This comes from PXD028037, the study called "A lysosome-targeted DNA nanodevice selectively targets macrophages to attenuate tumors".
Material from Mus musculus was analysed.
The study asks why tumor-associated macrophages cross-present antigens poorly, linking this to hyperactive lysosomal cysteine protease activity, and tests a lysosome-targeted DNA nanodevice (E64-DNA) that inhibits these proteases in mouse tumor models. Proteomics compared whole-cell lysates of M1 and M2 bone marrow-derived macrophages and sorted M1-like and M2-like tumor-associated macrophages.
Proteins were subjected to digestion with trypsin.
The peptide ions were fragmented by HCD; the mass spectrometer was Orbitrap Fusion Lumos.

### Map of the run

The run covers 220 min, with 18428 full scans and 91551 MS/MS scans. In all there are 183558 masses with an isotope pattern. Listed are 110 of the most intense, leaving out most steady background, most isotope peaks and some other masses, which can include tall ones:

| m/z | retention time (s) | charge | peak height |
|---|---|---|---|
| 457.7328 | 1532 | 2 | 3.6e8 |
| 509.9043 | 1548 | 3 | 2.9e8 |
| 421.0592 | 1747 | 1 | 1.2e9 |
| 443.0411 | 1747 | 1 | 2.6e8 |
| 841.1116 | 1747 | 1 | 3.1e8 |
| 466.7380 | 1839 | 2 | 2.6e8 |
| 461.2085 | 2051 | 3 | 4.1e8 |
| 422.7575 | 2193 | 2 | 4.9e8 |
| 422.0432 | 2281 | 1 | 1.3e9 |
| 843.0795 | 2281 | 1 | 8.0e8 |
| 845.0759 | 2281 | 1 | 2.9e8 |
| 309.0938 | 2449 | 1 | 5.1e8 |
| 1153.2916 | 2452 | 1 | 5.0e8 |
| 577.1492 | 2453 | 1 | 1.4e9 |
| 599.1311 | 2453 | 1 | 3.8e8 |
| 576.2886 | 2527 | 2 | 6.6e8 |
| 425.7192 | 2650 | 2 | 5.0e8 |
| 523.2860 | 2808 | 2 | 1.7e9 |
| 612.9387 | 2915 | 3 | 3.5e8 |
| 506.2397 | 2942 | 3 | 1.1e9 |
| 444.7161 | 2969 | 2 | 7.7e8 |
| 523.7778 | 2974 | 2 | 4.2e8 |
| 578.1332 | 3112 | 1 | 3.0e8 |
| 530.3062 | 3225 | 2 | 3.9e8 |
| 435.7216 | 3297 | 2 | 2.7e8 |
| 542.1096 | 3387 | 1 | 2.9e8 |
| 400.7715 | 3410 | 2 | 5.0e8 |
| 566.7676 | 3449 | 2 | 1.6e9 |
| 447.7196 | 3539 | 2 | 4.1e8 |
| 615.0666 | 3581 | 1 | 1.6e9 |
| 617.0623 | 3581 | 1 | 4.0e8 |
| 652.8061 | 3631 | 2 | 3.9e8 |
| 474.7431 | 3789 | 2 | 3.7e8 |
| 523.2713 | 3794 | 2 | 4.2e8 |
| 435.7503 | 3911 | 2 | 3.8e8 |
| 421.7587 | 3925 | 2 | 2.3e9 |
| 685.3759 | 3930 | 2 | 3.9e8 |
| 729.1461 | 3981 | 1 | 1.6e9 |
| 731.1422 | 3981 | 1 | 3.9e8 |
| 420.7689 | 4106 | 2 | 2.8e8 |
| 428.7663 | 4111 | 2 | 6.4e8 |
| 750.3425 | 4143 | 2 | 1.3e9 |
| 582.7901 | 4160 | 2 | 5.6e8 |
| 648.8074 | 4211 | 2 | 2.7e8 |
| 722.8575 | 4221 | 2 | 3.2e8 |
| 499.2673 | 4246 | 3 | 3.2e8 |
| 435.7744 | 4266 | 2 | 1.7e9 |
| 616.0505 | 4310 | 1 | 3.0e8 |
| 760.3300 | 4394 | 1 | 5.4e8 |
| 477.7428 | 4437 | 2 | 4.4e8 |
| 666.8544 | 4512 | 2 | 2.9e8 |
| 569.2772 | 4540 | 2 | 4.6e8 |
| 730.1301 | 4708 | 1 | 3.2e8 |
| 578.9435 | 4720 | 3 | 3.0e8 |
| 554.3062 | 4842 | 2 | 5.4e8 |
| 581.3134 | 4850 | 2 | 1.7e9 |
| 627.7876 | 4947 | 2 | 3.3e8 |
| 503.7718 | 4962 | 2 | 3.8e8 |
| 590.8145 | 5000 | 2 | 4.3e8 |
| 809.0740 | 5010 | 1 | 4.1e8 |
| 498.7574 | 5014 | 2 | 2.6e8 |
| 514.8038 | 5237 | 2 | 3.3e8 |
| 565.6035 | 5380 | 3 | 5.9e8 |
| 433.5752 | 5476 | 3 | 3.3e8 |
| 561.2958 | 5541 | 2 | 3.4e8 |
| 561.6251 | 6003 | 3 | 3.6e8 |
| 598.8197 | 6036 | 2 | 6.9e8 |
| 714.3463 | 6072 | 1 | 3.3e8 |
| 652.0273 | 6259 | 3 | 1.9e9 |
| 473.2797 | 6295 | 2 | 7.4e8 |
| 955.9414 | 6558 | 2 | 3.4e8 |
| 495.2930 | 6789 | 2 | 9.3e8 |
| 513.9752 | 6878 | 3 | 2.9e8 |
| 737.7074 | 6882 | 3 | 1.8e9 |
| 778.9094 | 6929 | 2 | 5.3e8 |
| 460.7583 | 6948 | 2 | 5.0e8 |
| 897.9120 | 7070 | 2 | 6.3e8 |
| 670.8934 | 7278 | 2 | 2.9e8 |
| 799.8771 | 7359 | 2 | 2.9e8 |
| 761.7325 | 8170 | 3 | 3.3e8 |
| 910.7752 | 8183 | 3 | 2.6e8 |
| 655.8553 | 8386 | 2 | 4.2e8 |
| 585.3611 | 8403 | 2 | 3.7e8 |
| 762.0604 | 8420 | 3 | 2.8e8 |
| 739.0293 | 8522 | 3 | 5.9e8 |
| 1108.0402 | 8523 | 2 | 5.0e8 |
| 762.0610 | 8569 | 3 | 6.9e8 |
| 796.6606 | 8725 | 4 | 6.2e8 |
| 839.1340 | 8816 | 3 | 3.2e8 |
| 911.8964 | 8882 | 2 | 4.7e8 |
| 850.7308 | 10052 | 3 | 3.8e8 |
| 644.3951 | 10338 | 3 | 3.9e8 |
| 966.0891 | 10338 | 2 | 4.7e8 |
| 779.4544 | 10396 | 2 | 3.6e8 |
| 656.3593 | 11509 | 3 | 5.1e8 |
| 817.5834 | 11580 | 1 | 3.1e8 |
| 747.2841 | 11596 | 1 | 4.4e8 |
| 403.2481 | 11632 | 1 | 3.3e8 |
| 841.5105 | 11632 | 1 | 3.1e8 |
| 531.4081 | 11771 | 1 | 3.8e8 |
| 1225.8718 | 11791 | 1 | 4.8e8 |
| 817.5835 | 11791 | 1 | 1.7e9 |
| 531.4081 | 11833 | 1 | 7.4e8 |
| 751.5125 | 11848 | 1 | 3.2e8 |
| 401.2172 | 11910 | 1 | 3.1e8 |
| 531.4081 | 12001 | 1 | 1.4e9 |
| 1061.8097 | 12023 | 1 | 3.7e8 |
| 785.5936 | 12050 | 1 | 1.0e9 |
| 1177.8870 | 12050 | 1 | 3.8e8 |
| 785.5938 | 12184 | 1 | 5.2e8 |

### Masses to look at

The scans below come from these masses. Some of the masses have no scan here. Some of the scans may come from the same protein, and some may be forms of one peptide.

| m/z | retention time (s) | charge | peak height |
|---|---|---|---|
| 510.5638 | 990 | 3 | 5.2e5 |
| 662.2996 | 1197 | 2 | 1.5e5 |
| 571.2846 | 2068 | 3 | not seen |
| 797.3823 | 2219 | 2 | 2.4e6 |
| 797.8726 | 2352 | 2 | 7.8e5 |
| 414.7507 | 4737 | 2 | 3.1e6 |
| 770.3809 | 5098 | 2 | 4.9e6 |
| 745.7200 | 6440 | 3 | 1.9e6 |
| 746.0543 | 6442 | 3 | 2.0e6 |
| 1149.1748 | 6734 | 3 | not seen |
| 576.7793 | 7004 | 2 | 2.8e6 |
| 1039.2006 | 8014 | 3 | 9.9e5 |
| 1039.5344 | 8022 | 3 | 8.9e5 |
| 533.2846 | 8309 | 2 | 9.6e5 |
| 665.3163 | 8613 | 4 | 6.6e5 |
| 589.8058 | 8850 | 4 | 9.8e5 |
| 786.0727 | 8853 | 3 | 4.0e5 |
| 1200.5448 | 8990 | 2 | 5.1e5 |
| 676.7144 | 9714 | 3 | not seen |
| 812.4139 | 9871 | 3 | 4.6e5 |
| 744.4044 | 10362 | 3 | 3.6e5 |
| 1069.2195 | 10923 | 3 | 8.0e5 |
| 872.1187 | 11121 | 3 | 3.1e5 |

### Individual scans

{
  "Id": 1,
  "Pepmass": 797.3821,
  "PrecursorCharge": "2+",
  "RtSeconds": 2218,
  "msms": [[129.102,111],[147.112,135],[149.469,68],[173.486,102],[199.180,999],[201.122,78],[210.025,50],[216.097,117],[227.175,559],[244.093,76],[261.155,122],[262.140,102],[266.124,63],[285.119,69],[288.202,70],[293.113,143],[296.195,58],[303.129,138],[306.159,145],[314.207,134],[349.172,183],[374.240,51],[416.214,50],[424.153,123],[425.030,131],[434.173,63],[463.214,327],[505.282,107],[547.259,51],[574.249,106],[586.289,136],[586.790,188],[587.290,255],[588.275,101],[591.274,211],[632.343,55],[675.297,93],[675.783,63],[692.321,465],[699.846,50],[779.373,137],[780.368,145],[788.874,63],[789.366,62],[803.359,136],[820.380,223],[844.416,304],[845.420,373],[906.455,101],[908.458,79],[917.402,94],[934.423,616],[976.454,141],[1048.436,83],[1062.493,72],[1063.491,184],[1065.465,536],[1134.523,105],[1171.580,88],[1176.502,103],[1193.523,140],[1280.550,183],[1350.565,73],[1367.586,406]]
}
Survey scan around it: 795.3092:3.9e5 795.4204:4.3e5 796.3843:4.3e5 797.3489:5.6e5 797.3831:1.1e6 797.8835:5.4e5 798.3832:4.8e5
First choice: ILSSQMNQTQNSDK
Chance of being right: 99%
Fragment assignments: 147.112 is y1; 262.140 is y2; 349.172 is y3; 463.214 is y4; 591.274 is y5; 692.321 is y6; 820.380 is y7; 934.423 is y8; 1065.465 is y9; 1193.523 is y10; 1280.550 is y11; 1367.586 is y12; 227.175 is b2; 314.207 is b3; 129.102 is y1-18; 574.249 is y5-17; 675.297 is y6-17; 803.359 is y7-17; 917.402 is y8-17; 1048.436 is y9-17; 1176.502 is y10-17; 1350.565 is y12-17; 675.783 is y12-17(2+); 296.195 is b3-18; 199.180 is a2; 788.874 is prec-17(2+); 201.122 is internal-LS; 216.097 is internal-SQ; 285.119 is internal-SSQ-18; 303.129 is internal-SSQ; 416.214 is internal-LSSQ; 434.173 is internal-SSQM

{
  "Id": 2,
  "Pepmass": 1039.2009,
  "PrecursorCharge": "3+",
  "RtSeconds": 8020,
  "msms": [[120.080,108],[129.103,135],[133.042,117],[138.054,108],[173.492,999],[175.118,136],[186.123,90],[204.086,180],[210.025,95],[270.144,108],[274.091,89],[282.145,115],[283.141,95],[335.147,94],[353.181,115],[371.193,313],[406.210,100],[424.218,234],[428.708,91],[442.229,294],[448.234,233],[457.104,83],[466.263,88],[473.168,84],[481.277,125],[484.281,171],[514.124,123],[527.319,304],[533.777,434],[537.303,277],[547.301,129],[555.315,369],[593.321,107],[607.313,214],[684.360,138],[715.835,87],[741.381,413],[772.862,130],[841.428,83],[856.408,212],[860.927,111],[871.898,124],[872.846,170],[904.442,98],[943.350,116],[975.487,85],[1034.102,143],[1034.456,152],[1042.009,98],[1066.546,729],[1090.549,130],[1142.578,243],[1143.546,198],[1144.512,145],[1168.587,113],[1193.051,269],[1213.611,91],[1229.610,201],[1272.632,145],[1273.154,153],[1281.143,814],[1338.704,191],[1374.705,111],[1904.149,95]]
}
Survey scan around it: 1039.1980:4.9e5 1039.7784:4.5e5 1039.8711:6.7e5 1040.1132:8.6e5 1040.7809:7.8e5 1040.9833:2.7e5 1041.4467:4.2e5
First choice: APTTALPQGVVMAASPGSLHSPQQLAEEATR
Chance of being right: 90%
Fragment assignments: 175.118 is y1; 1142.578 is y10; 1229.610 is y11; 860.927 is y16(2+); 904.442 is y17(2+); 975.487 is y19(2+); 1090.549 is y21(2+); 1168.587 is y23(2+); 1281.143 is y25(2+); 270.144 is b3; 371.193 is b4; 442.229 is b5; 555.315 is b6; 1272.632 is y25-17(2+); 353.181 is b4-18; 424.218 is b5-18; 537.303 is b6-18; 527.319 is a6; 283.141 is internal-PQG; 481.277 is internal-PQGVV

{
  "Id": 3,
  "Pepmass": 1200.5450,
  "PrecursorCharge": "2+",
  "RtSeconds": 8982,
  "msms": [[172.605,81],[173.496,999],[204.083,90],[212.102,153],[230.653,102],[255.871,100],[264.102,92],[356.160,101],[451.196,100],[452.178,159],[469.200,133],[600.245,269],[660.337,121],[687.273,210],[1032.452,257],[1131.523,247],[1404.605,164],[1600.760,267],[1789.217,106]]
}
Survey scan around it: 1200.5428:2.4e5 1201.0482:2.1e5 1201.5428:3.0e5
First choice: [Acetyl]-ASGPNMEAPVC[Carbamidomethyl]LVENENEELR
Chance of being right: 90%
Fragment assignments: 660.337 is y5; 1032.452 is y8; 1131.523 is y9; 1600.760 is y13; 469.200 is b5; 600.245 is b6; 451.196 is b5-18; 452.178 is b5-17; 212.102 is internal-PN

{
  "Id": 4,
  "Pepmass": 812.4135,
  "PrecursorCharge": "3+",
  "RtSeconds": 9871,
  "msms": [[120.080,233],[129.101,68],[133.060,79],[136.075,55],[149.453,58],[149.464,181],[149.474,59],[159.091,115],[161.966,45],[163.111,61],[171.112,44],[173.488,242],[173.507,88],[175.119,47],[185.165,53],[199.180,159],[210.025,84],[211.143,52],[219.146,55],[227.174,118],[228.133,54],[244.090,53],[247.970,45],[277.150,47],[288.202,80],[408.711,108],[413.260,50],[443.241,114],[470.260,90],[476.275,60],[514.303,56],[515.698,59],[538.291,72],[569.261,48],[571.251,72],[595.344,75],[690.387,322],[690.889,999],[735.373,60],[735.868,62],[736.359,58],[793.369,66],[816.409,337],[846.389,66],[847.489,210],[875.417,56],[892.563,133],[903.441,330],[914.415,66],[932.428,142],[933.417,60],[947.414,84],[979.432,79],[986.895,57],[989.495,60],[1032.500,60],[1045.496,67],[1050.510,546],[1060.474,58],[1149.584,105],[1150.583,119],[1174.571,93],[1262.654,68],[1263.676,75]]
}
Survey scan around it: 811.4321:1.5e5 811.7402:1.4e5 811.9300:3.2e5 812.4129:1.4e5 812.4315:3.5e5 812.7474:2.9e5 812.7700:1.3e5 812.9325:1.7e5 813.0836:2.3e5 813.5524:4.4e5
First choice: IIWTSGC[Carbamidomethyl]GGLQLVFSPNEEVTK
Chance of being right: 99%
Fragment assignments: 476.275 is y4; 816.409 is y7; 408.711 is y7(2+); 903.441 is y8; 1050.510 is y9; 1149.584 is y10; 1262.654 is y11; 227.174 is b2; 413.260 is b3; 514.303 is b4; 875.417 is b8; 932.428 is b9; 1045.496 is b10; 129.101 is y1-18; 1032.500 is y9-18; 914.415 is b9-18; 199.180 is a2; 228.133 is internal-GGL; 569.261 is internal-PNEEV; 120.080 is Imm-F; 159.091 is Imm-W; 1150.583 is y10 iso1

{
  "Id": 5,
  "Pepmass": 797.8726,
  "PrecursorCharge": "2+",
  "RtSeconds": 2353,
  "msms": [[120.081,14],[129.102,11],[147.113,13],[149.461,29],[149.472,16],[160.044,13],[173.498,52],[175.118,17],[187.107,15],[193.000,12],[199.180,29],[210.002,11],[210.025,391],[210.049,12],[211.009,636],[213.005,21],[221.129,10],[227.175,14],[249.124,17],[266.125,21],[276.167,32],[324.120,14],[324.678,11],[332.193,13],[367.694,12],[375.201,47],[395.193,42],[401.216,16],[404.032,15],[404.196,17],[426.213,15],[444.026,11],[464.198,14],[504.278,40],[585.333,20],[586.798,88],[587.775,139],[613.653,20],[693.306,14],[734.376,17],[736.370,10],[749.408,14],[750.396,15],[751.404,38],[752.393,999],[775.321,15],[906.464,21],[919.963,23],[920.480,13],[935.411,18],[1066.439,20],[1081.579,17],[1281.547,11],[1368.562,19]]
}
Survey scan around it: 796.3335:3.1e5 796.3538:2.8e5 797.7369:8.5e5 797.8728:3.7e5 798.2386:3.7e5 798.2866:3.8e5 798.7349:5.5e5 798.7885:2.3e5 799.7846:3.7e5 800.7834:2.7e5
Against scan 1, this peptide measures about 0.98 Da heavier. The peaks in common include that scan's b2 and y1. Shifted by that mass: that scan's y4 to 464.198, y6 to 693.306, y8 to 935.411, y9 to 1066.439, y11 to 1281.547.
First choice: ILSSQMNQTQN[Deamidated]SDK
Chance of being right: 85%
Fragment assignments: 147.113 is y1; 464.198 is y4; 693.306 is y6; 935.411 is y8; 1066.439 is y9; 1281.547 is y11; 1368.562 is y12; 227.175 is b2; 129.102 is y1-18; 199.180 is a2

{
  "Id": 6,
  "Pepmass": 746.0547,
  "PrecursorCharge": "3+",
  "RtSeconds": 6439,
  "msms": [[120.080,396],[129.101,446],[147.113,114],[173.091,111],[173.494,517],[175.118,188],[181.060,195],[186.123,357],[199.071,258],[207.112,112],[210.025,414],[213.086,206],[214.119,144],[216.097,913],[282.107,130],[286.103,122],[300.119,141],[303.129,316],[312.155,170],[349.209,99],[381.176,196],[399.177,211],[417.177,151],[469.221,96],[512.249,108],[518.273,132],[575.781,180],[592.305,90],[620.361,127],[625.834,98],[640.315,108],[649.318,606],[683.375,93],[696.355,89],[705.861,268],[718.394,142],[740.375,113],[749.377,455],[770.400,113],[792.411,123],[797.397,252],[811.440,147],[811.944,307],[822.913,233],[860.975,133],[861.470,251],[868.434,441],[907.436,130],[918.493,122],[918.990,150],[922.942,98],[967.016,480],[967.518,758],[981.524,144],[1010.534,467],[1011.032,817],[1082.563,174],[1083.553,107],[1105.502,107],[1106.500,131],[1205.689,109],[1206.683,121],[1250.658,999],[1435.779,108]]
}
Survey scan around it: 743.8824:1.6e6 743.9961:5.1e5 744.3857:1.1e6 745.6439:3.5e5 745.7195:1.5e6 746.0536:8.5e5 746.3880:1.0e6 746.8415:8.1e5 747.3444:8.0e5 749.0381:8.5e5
First choice: SQSPDVSVGKPATIATNLYMR as its M+1 isotope
Chance of being right: 99%
Fragment assignments: 175.118 is y1; 469.221 is y3; 696.355 is y5; 797.397 is y6; 868.434 is y7; 981.524 is y8; 1250.658 is y11; 625.834 is y11(2+); 1435.779 is y13; 718.394 is y13(2+); 811.440 is y15(2+); 860.975 is y16(2+); 918.493 is y17(2+); 967.016 is y18(2+); 1010.534 is y19(2+); 216.097 is b2; 303.129 is b3; 1082.563 is b11; 770.400 is b16(2+); 199.071 is b2-17; 286.103 is b3-17; 282.107 is internal-SPD-18; 300.119 is internal-SPD; 312.155 is internal-PDV; 811.944 is y15(2+) iso1; 861.470 is y16(2+) iso1; 918.990 is y17(2+) iso1; 967.518 is y18(2+) iso1; 1011.032 is y19(2+) iso1

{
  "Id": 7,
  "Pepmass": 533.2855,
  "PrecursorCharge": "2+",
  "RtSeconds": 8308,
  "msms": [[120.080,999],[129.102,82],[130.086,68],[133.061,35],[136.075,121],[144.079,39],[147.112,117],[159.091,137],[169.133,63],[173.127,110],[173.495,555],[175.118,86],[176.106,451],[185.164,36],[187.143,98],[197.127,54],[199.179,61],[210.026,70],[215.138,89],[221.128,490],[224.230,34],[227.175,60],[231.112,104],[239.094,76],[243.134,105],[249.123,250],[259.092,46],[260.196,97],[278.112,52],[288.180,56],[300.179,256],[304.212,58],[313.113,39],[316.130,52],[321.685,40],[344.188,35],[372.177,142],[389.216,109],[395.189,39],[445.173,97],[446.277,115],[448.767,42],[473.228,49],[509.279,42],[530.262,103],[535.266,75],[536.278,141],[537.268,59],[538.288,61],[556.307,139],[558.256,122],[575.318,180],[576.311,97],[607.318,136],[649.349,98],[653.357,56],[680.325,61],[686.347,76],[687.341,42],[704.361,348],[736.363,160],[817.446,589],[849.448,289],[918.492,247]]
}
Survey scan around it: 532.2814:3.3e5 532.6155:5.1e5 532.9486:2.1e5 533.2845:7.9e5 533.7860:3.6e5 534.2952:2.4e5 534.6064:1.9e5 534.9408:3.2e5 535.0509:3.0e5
First choice: FTIEEWIK
Chance of being right: 99%
Fragment assignments: 147.112 is y1; 260.196 is y2; 446.277 is y3; 575.318 is y4; 704.361 is y5; 817.446 is y6; 918.492 is y7; 249.123 is b2; 129.102 is y1-18; 130.086 is y1-17; 686.347 is y5-18; 687.341 is y5-17; 231.112 is b2-18; 221.128 is a2; 187.143 is internal-TI-28; 197.127 is internal-TI-18; 215.138 is internal-TI; 243.134 is internal-IE; 259.092 is internal-EE; 316.130 is internal-EW; 372.177 is internal-IEE; 445.173 is internal-EEW; 558.256 is internal-IEEW; 120.080 is Imm-F; 159.091 is Imm-W

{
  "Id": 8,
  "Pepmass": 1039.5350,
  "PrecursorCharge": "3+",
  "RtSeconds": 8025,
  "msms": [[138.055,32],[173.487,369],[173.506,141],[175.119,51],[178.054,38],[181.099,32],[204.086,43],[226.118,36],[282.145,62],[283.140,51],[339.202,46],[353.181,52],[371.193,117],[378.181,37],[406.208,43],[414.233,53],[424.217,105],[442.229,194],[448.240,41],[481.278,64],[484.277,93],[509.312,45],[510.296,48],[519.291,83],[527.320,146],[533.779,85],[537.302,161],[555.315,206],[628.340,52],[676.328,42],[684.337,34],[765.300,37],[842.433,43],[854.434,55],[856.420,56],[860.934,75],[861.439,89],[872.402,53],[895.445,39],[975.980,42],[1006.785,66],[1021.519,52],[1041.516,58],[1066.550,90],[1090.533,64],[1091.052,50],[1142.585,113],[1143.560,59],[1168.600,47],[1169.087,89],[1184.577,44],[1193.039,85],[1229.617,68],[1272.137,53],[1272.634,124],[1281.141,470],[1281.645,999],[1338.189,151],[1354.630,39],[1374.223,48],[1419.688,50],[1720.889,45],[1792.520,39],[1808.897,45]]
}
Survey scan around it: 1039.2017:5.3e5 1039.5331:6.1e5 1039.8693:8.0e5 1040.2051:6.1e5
First choice: APTTALPQGVVMAASPGSLHSPQQLAEEATR as its M+1 isotope
Chance of being right: 90%
Fragment assignments: 175.119 is y1; 676.328 is y6; 1142.585 is y10; 1229.617 is y11; 1720.889 is y16; 860.934 is y16(2+); 1090.533 is y21(2+); 1168.600 is y23(2+); 1281.141 is y25(2+); 371.193 is b4; 442.229 is b5; 555.315 is b6; 895.445 is y17-18(2+); 1272.137 is y25-18(2+); 1272.634 is y25-17(2+); 353.181 is b4-18; 424.217 is b5-18; 537.302 is b6-18; 1091.052 is b23-18(2+); 414.233 is a5; 527.320 is a6; 283.140 is internal-PQG; 339.202 is internal-LPQ; 481.278 is internal-PQGVV; 484.277 is internal-PTTAL; 861.439 is y16(2+) iso1; 1281.645 is y25(2+) iso1

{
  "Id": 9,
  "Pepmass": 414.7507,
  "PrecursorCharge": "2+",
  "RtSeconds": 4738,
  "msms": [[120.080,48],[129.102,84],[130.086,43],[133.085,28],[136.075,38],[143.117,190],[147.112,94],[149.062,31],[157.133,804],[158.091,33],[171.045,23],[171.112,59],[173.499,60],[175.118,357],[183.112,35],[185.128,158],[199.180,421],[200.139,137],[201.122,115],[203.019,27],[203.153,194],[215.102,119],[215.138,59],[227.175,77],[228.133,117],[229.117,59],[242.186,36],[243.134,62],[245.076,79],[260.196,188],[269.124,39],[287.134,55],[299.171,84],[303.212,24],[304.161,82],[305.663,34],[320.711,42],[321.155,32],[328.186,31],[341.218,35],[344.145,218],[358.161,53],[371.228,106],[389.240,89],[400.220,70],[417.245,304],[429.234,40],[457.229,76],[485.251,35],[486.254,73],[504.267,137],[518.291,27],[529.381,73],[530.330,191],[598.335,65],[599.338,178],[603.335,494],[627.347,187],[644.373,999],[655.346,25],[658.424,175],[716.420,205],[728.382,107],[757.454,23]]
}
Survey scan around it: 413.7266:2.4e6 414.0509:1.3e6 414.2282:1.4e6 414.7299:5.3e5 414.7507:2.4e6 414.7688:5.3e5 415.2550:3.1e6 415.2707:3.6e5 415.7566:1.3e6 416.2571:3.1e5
First choice: AINILER
Chance of being right: 99%
Fragment assignments: 175.118 is y1; 304.161 is y2; 417.245 is y3; 530.330 is y4; 644.373 is y5; 757.454 is y6; 185.128 is b2; 299.171 is b3; 158.091 is y1-17; 287.134 is y2-17; 400.220 is y3-17; 627.347 is y5-17; 157.133 is a2; 199.180 is internal-IL-28; 200.139 is internal-IN-28; 215.138 is internal-LE-28; 227.175 is internal-IL; 228.133 is internal-IN; 243.134 is internal-LE; 341.218 is internal-INI

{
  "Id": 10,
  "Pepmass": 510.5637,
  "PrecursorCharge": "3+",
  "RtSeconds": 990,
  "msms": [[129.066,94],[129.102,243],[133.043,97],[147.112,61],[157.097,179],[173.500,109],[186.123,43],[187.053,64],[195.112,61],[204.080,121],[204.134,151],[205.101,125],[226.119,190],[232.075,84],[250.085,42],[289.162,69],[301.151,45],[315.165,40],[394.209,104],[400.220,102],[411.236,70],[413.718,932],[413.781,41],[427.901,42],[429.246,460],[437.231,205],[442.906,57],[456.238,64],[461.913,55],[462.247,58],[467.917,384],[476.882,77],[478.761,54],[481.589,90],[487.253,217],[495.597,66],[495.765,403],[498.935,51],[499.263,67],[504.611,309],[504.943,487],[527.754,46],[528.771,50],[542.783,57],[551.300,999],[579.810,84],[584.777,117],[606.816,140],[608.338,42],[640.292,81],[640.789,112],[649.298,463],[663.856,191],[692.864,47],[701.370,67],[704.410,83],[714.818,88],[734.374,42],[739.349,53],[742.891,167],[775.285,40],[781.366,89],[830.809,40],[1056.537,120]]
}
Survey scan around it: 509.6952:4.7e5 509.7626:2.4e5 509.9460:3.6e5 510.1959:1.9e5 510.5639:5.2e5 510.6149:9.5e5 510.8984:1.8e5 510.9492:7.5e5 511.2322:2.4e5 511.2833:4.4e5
First choice: TMENHDRVEENR
Chance of being right: 90%
Fragment assignments: 289.162 is y2; 527.754 is y8(2+); 584.777 is y9(2+); 649.298 is y10(2+); 714.818 is y11(2+); 476.882 is y11(3+); 640.292 is y10-18(2+); 640.789 is y10-17(2+); 205.101 is a2

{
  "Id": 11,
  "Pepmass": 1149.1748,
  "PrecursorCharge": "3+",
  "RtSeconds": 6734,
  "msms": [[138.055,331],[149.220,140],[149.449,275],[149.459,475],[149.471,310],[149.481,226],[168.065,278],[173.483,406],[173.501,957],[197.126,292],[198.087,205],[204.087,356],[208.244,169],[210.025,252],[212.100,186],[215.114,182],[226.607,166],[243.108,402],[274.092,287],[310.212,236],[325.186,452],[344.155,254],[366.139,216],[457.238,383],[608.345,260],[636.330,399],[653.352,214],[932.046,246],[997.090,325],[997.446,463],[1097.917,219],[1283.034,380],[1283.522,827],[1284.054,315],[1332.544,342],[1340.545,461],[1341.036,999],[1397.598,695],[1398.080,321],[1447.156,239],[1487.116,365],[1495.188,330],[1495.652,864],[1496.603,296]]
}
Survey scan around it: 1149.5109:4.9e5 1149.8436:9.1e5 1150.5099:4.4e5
First choice: ITQNPVINGNVTLSDGHSN[Deamidated]AEEDMEDDTSWR
Chance of being right: 30%
Not ruled out: ITQNPVIN[Deamidated]GNVTLSDGHSNAEEDMEDDTSWR (15%)
Same sequence; the site is what is uncertain.
Fragment assignments (best match): 1097.917 is y19(2+); 1283.522 is y23(2+); 1340.545 is y24(2+); 457.238 is b4; 653.352 is b6; 197.126 is b2-18; 325.186 is b3-18; 636.330 is b6-17; 310.212 is internal-PVI; 344.155 is internal-TQN; 1341.036 is y24(2+) iso1

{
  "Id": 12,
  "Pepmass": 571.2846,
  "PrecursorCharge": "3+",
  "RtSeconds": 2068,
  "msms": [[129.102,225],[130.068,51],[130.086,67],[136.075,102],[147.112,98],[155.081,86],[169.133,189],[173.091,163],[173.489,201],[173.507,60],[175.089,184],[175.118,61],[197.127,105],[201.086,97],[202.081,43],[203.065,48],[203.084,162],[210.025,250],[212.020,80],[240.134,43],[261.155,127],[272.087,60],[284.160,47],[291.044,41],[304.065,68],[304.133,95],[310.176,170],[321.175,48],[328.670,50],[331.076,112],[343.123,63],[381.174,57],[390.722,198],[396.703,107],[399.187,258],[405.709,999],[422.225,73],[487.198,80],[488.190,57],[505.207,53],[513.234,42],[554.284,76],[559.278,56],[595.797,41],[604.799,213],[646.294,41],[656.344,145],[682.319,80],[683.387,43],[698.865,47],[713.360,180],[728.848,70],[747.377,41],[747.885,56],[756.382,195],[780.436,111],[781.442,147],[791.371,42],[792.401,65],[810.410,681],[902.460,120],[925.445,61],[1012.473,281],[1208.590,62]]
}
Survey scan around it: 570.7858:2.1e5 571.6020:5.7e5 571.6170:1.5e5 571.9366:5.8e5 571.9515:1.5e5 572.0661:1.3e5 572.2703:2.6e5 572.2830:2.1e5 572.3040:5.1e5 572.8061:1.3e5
First choice: AEDTSEKVEFTAEKK
Chance of being right: 90%
Fragment assignments: 147.112 is y1; 698.865 is y12(2+); 756.382 is y13(2+); 201.086 is b2; 129.102 is y1-18; 130.086 is y1-17; 747.377 is y13-18(2+); 646.294 is b12-17(2+); 173.091 is a2; 747.885 is y13-18(2+) iso1
Likely co-fragmented peptide: MATSNPVSDPGPHTSSK (3+, m/z 571.60): 203.084 is b2; 304.133 is b3; 321.175 is y3; 422.225 is y4; 505.207 is b5; 559.278 is y5; 810.410 is y8; 1208.590 is y12

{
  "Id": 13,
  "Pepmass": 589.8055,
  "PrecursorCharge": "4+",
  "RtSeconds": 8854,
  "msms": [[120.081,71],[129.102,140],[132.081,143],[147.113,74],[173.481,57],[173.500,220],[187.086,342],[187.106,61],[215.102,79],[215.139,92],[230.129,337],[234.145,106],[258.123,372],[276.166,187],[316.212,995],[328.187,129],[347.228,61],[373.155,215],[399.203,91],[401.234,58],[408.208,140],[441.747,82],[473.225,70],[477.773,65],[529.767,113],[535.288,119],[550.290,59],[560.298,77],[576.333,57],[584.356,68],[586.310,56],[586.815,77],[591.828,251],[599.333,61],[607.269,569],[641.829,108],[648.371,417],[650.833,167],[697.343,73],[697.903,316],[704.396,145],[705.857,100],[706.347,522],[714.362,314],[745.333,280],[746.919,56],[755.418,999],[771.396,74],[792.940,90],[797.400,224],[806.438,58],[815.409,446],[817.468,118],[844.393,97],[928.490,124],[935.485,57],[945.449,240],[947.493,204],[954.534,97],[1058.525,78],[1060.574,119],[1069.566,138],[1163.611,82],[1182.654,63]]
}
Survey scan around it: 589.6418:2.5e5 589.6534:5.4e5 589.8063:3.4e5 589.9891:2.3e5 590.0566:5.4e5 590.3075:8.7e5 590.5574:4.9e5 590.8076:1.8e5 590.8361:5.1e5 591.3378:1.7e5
First choice: MRLPTDTLQELLTVHTAC[Carbamidomethyl]EK
Chance of being right: 99%
Fragment assignments: 147.113 is y1; 745.333 is y6; 844.393 is y7; 945.449 is y8; 473.225 is y8(2+); 1058.525 is y9; 529.767 is y9(2+); 586.310 is y10(2+); 650.833 is y11(2+); 771.396 is y13(2+); 401.234 is b3; 599.333 is b5; 714.362 is b6; 815.409 is b7; 408.208 is b7(2+); 928.490 is b8; 806.438 is b14(2+); 129.102 is y1-18; 641.829 is y11-18(2+); 705.857 is y12-18(2+); 706.347 is y12-17(2+); 697.343 is b6-17; 797.400 is b7-18; 399.203 is b7-18(2+); 586.815 is y10(2+) iso1

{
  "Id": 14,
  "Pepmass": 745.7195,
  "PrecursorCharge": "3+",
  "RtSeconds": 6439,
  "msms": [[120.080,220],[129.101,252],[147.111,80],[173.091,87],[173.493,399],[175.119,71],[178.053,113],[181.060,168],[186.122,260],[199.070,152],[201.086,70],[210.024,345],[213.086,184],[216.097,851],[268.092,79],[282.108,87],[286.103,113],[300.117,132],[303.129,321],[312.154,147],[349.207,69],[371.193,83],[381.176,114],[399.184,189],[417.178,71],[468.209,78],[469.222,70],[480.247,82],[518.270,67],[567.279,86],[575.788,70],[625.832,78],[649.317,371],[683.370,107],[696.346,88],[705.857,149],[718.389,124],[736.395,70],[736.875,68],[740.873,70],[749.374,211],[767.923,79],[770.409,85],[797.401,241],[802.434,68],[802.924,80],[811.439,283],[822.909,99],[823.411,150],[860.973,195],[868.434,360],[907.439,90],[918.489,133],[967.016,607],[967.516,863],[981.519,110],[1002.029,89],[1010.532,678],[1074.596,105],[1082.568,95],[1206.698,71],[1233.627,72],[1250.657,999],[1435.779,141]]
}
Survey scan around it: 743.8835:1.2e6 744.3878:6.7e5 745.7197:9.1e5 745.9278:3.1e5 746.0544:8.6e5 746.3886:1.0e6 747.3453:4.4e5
First choice: SQSPDVSVGKPATIATNLYMR
Chance of being right: 99%
Fragment assignments: 175.119 is y1; 469.222 is y3; 696.346 is y5; 797.401 is y6; 868.434 is y7; 981.519 is y8; 1250.657 is y11; 625.832 is y11(2+); 1435.779 is y13; 718.389 is y13(2+); 767.923 is y14(2+); 811.439 is y15(2+); 860.973 is y16(2+); 918.489 is y17(2+); 967.016 is y18(2+); 1010.532 is y19(2+); 216.097 is b2; 303.129 is b3; 770.409 is b16(2+); 1233.627 is y11-17; 802.434 is y15-18(2+); 802.924 is y15-17(2+); 1002.029 is y19-17(2+); 199.070 is b2-17; 286.103 is b3-17; 173.091 is internal-AT; 186.122 is internal-GK; 213.086 is internal-PD; 282.108 is internal-SPD-18; 300.117 is internal-SPD; 312.154 is internal-PDV; 967.516 is y18(2+) iso1

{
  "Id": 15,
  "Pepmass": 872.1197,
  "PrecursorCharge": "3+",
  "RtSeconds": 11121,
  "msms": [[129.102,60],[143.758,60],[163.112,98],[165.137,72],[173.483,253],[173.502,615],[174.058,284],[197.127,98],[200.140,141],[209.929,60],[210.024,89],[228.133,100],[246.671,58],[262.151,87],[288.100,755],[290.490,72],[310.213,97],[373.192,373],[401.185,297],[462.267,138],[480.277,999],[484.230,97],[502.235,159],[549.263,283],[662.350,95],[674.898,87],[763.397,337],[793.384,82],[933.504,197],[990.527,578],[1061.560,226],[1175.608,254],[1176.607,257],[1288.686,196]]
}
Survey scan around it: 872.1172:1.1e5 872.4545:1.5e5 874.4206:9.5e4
First choice: [Acetyl]-MNITDEGTPVLILNAGGITLGTESR
Chance of being right: 99%
Fragment assignments: 262.151 is y2; 549.263 is y5; 662.350 is y6; 763.397 is y7; 933.504 is y9; 990.527 is y10; 1061.560 is y11; 1175.608 is y12; 1288.686 is y13; 174.058 is b1; 288.100 is b2; 401.185 is b3; 502.235 is b4; 484.230 is b4-18; 373.192 is a3; 197.127 is internal-PV; 200.140 is internal-NI-28; 228.133 is internal-NI; 310.213 is internal-PVL; 1176.607 is y12 iso1

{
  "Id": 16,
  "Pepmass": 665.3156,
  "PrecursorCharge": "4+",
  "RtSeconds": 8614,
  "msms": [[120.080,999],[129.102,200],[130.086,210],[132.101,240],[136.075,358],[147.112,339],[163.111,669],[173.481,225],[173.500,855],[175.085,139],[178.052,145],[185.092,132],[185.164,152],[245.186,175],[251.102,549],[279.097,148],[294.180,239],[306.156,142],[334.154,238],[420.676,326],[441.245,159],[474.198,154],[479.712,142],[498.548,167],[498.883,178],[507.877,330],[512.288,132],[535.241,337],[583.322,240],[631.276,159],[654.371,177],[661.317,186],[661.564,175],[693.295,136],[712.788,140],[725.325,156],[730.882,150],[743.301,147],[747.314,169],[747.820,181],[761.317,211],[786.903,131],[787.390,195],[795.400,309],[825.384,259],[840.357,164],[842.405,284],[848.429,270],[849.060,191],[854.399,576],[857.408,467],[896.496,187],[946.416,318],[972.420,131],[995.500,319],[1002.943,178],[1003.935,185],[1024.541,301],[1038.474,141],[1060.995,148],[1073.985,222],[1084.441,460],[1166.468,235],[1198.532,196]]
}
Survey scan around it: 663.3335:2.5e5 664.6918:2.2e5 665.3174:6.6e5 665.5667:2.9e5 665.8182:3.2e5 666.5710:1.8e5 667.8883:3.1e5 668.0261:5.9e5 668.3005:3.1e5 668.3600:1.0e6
First choice: PSDRPGDDTQEEGHIQELAAAFFK
Chance of being right: 99%
Fragment assignments: 147.112 is y1; 294.180 is y2; 441.245 is y3; 512.288 is y4; 583.322 is y5; 654.371 is y6; 896.496 is y8; 1024.541 is y9; 730.882 is y13(2+); 795.400 is y14(2+); 825.384 is y22(3+); 854.399 is y23(3+); 185.092 is b2; 725.325 is b7; 840.357 is b8; 420.676 is b8(2+); 535.241 is b10(2+); 761.317 is b14(2+); 507.877 is b14(3+); 946.416 is b17(2+); 631.276 is b17(3+); 1002.943 is b18(2+); 1038.474 is b19(2+); 1073.985 is b20(2+); 129.102 is y1-18; 130.086 is y1-17; 786.903 is y14-17(2+); 120.080 is Imm-F

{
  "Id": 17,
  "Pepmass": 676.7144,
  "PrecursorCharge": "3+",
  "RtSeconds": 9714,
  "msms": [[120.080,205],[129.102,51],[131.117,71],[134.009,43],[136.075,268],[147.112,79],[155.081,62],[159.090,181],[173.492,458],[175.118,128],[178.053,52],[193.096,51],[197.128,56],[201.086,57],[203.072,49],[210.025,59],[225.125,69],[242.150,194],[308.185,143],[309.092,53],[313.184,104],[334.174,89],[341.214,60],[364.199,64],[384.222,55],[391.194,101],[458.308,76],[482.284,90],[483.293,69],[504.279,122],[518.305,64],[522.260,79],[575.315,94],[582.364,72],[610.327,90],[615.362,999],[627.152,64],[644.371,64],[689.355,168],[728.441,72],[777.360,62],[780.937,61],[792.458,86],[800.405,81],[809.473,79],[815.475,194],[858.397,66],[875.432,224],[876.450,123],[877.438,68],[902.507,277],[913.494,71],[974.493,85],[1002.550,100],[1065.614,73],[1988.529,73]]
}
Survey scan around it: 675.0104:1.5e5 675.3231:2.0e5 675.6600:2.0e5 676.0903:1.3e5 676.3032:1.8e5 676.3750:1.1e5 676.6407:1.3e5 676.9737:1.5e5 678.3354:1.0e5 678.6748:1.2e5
First choice: LQAAVVLNPGYSSIPPVFR
Chance of being right: 99%
Fragment assignments: 175.118 is y1; 518.305 is y4; 615.362 is y5; 308.185 is y5(2+); 728.441 is y6; 815.475 is y7; 902.507 is y8; 610.327 is y11(2+); 242.150 is b2; 313.184 is b3; 384.222 is b4; 483.293 is b5; 582.364 is b6; 809.473 is b8; 225.125 is b2-17; 792.458 is b8-17; 155.081 is internal-PG; 197.128 is internal-PV; 341.214 is internal-AAVV; 120.080 is Imm-F; 136.075 is Imm-Y
Likely co-fragmented peptide: AEQMFGEMEVWNAISER (3+, m/z 676.31): 201.086 is b2; 391.194 is y3; 504.279 is y4; 575.315 is y5; 689.355 is y6; 875.432 is y7

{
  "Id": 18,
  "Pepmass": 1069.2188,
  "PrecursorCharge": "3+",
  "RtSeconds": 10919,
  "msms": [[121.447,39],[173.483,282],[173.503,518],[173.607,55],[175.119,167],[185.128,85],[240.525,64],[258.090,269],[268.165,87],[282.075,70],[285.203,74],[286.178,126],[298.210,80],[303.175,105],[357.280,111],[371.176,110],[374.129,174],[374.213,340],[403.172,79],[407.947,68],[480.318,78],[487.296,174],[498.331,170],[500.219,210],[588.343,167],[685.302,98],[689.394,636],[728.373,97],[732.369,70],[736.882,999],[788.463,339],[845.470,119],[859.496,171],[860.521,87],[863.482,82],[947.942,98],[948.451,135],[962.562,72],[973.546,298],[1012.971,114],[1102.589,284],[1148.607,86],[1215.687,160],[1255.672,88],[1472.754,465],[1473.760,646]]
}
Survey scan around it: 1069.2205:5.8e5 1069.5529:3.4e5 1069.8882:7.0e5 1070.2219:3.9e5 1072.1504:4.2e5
First choice: LATLVTTYVDAINSGDVPC[Carbamidomethyl]LENAVTTLAQR
Chance of being right: 99%
Fragment assignments: 175.119 is y1; 303.175 is y2; 374.213 is y3; 487.296 is y4; 588.343 is y5; 689.394 is y6; 788.463 is y7; 859.496 is y8; 973.546 is y9; 1102.589 is y10; 1215.687 is y11; 1472.754 is y13; 736.882 is y13(2+); 185.128 is b2; 286.178 is b3; 498.331 is b5; 863.482 is b8; 962.562 is b9; 1148.607 is b11; 728.373 is y13-17(2+); 268.165 is b3-18; 480.318 is b5-18; 845.470 is b8-18; 258.090 is internal-PC[Carbamidomethyl]; 371.176 is internal-PC[Carbamidomethyl]L; 374.129 is internal-NSGD; 500.219 is internal-PC[Carbamidomethyl]LE; 685.302 is internal-PC[Carbamidomethyl]LENA; 1473.760 is y13 iso1

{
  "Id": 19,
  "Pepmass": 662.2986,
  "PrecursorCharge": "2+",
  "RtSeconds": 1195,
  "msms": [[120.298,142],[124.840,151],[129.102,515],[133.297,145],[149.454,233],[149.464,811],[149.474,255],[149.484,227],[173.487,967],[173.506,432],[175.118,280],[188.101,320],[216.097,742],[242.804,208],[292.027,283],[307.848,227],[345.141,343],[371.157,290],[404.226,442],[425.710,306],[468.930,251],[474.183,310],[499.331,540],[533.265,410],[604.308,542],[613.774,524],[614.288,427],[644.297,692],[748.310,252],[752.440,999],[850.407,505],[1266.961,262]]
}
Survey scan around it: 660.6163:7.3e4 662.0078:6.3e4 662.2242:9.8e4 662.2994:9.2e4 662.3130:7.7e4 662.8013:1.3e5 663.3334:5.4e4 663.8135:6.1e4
First choice: none found

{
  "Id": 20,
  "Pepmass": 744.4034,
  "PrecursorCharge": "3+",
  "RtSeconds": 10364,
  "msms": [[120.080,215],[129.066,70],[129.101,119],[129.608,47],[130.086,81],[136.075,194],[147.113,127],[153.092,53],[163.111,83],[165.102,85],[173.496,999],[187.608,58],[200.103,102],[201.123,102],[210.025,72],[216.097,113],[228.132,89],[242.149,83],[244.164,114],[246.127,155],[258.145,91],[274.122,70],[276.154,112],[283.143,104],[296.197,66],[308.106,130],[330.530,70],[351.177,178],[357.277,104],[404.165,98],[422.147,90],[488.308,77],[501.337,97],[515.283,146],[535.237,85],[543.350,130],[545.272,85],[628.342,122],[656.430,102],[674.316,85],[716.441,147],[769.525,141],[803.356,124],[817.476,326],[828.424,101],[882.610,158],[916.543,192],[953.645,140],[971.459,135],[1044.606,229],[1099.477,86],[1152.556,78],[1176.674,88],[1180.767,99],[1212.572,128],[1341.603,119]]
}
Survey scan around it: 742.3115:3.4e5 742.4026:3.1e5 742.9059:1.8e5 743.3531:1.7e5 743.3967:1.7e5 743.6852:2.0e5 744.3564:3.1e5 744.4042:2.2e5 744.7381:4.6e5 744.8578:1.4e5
First choice: C[Carbamidomethyl]LSALEELGTLQVTSQILQK
Chance of being right: 99%
Fragment assignments: 147.113 is y1; 501.337 is y4; 716.441 is y6; 817.476 is y7; 916.543 is y8; 1044.606 is y9; 274.122 is b2; 545.272 is b5; 674.316 is b6; 803.356 is b7; 129.101 is y1-18; 130.086 is y1-17; 258.145 is y2-17; 246.127 is a2

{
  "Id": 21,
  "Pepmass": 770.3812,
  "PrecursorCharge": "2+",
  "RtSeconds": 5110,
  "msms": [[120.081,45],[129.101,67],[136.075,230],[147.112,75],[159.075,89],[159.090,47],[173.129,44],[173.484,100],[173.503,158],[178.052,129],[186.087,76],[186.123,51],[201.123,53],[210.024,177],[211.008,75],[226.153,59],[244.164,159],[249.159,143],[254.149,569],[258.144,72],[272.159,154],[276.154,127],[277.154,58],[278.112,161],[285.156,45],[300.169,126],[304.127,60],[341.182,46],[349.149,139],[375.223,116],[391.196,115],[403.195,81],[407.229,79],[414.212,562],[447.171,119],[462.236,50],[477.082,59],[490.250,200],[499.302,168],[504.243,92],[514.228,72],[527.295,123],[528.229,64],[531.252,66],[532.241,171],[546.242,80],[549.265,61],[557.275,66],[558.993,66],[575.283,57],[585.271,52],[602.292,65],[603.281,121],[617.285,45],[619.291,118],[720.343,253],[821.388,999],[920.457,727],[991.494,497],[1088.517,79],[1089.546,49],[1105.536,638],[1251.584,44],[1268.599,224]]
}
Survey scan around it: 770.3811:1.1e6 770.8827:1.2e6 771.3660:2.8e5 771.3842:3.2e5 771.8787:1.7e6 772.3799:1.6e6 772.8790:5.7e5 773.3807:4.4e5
First choice: ASLYNAVTTEDVEK
Chance of being right: 99%
Fragment assignments: 147.112 is y1; 276.154 is y2; 375.223 is y3; 490.250 is y4; 619.291 is y5; 720.343 is y6; 821.388 is y7; 920.457 is y8; 991.494 is y9; 1105.536 is y10; 1268.599 is y11; 159.075 is b2; 272.159 is b3; 549.265 is b5; 129.101 is y1-18; 258.144 is y2-18; 1088.517 is y10-17; 1251.584 is y11-17; 254.149 is b3-18; 531.252 is b5-18; 532.241 is b5-17; 602.292 is b6-18; 603.281 is b6-17; 244.164 is a3; 173.129 is internal-SL-28; 186.087 is internal-NA; 201.123 is internal-SL; 249.159 is internal-LY-28; 277.154 is internal-LY; 278.112 is internal-YN; 285.156 is internal-NAV; 349.149 is internal-YNA; 391.196 is internal-LYN; 447.171 is internal-TTED; 462.236 is internal-LYNA; 136.075 is Imm-Y

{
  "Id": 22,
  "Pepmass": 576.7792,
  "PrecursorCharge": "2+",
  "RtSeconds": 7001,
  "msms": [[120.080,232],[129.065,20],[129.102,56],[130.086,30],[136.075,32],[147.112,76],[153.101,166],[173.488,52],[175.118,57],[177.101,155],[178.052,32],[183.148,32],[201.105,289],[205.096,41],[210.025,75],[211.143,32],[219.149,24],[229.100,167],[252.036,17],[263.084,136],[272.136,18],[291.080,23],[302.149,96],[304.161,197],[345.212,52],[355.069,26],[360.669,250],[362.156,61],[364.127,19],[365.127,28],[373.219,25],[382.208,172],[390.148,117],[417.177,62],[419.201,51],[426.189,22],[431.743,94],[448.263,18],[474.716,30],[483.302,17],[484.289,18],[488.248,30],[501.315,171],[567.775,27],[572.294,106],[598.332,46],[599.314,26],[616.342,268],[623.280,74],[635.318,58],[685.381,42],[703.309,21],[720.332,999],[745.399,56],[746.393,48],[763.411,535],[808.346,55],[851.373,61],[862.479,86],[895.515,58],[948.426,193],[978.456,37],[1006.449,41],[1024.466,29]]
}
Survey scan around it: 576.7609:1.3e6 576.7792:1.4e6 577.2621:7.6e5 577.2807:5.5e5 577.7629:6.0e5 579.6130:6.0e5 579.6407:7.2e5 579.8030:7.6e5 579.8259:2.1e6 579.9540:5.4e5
First choice: C[Pyro-carbamidomethyl]FVFDRPTK
Chance of being right: 75%
Fragment assignments: 147.112 is y1; 345.212 is y3; 501.315 is y4; 616.342 is y5; 763.411 is y6; 382.208 is y6(2+); 862.479 is y7; 431.743 is y7(2+); 291.080 is b2; 390.148 is b3; 808.346 is b6; 1006.449 is b8; 129.102 is y1-18; 130.086 is y1-17; 483.302 is y4-18; 484.289 is y4-17; 598.332 is y5-18; 599.314 is y5-17; 745.399 is y6-18; 263.084 is a2; 362.156 is a3; 978.456 is a8; 567.775 is prec-18(2+); 419.201 is internal-FDR; 120.080 is Imm-F

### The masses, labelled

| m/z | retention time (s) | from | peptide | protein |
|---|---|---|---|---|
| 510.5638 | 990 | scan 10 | TMENHDRVEENR | Slfn1 |
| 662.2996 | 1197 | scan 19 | unknown | - |
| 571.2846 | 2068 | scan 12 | AEDTSEKVEFTAEKK | Nup50 |
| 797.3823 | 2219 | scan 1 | ILSSQMNQTQNSDK | Gbp7 |
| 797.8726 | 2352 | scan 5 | ILSSQMNQTQN[Deamidated]SDK | Gbp7 |
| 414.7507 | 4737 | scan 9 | AINILER | Gbp7 |
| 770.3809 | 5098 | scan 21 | ASLYNAVTTEDVEK | Psat1 |
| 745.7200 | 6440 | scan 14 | SQSPDVSVGKPATIATNLYMR | Slfn1 |
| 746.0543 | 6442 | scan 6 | SQSPDVSVGKPATIATNLYMR as its M+1 isotope | Slfn1 |
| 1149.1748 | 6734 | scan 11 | ITQNPVINGNVTLSDGHSN[Deamidated]AEEDMEDDTSWR (only a guess) | Usp7, if the peptide is right |
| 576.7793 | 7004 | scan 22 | C[Pyro-carbamidomethyl]FVFDRPTK (uncertain) | Gbp7, if the peptide is right |
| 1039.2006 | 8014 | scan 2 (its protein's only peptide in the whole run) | APTTALPQGVVMAASPGSLHSPQQLAEEATR | Crem (rests on one peptide) |
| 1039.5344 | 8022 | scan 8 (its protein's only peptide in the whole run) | APTTALPQGVVMAASPGSLHSPQQLAEEATR as its M+1 isotope | Crem (rests on one peptide) |
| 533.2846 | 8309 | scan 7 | FTIEEWIK | Slfn1 |
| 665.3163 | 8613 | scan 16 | PSDRPGDDTQEEGHIQELAAAFFK | Slfn1 |
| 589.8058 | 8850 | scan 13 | MRLPTDTLQELLTVHTAC[Carbamidomethyl]EK | Gbp7 |
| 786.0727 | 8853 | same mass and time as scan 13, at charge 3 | MRLPTDTLQELLTVHTAC[Carbamidomethyl]EK | Gbp7 |
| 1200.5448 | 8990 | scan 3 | [Acetyl]-ASGPNMEAPVC[Carbamidomethyl]LVENENEELR | Gbp7 |
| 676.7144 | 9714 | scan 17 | LQAAVVLNPGYSSIPPVFR | Thoc5 |
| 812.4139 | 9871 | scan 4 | IIWTSGC[Carbamidomethyl]GGLQLVFSPNEEVTK | Usp9x |
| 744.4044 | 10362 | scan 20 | C[Carbamidomethyl]LSALEELGTLQVTSQILQK | Hdgfl2 |
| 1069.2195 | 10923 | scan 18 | LATLVTTYVDAINSGDVPC[Carbamidomethyl]LENAVTTLAQR | Gbp7 |
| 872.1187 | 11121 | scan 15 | [Acetyl]-MNITDEGTPVLILNAGGITLGTESR | Slfn1 |

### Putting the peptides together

- Scans 1, 3, 5, 9, 13 and 18: 5 peptides of Guanylate-binding protein 7 (Gbp7, Q91Z40). These scans cover residues 2-22, 27-33, 292-321, 342-361 and 621-634 of its 638 residues. Scan 22 may belong here too.
- Scans 6, 7, 10, 14, 15 and 16: 5 peptides of Schlafen family member 1 (Slfn1, Q9Z0I7). These scans cover residues 1-25, 27-38, 104-124, 156-179 and 326-333 of its 337 residues.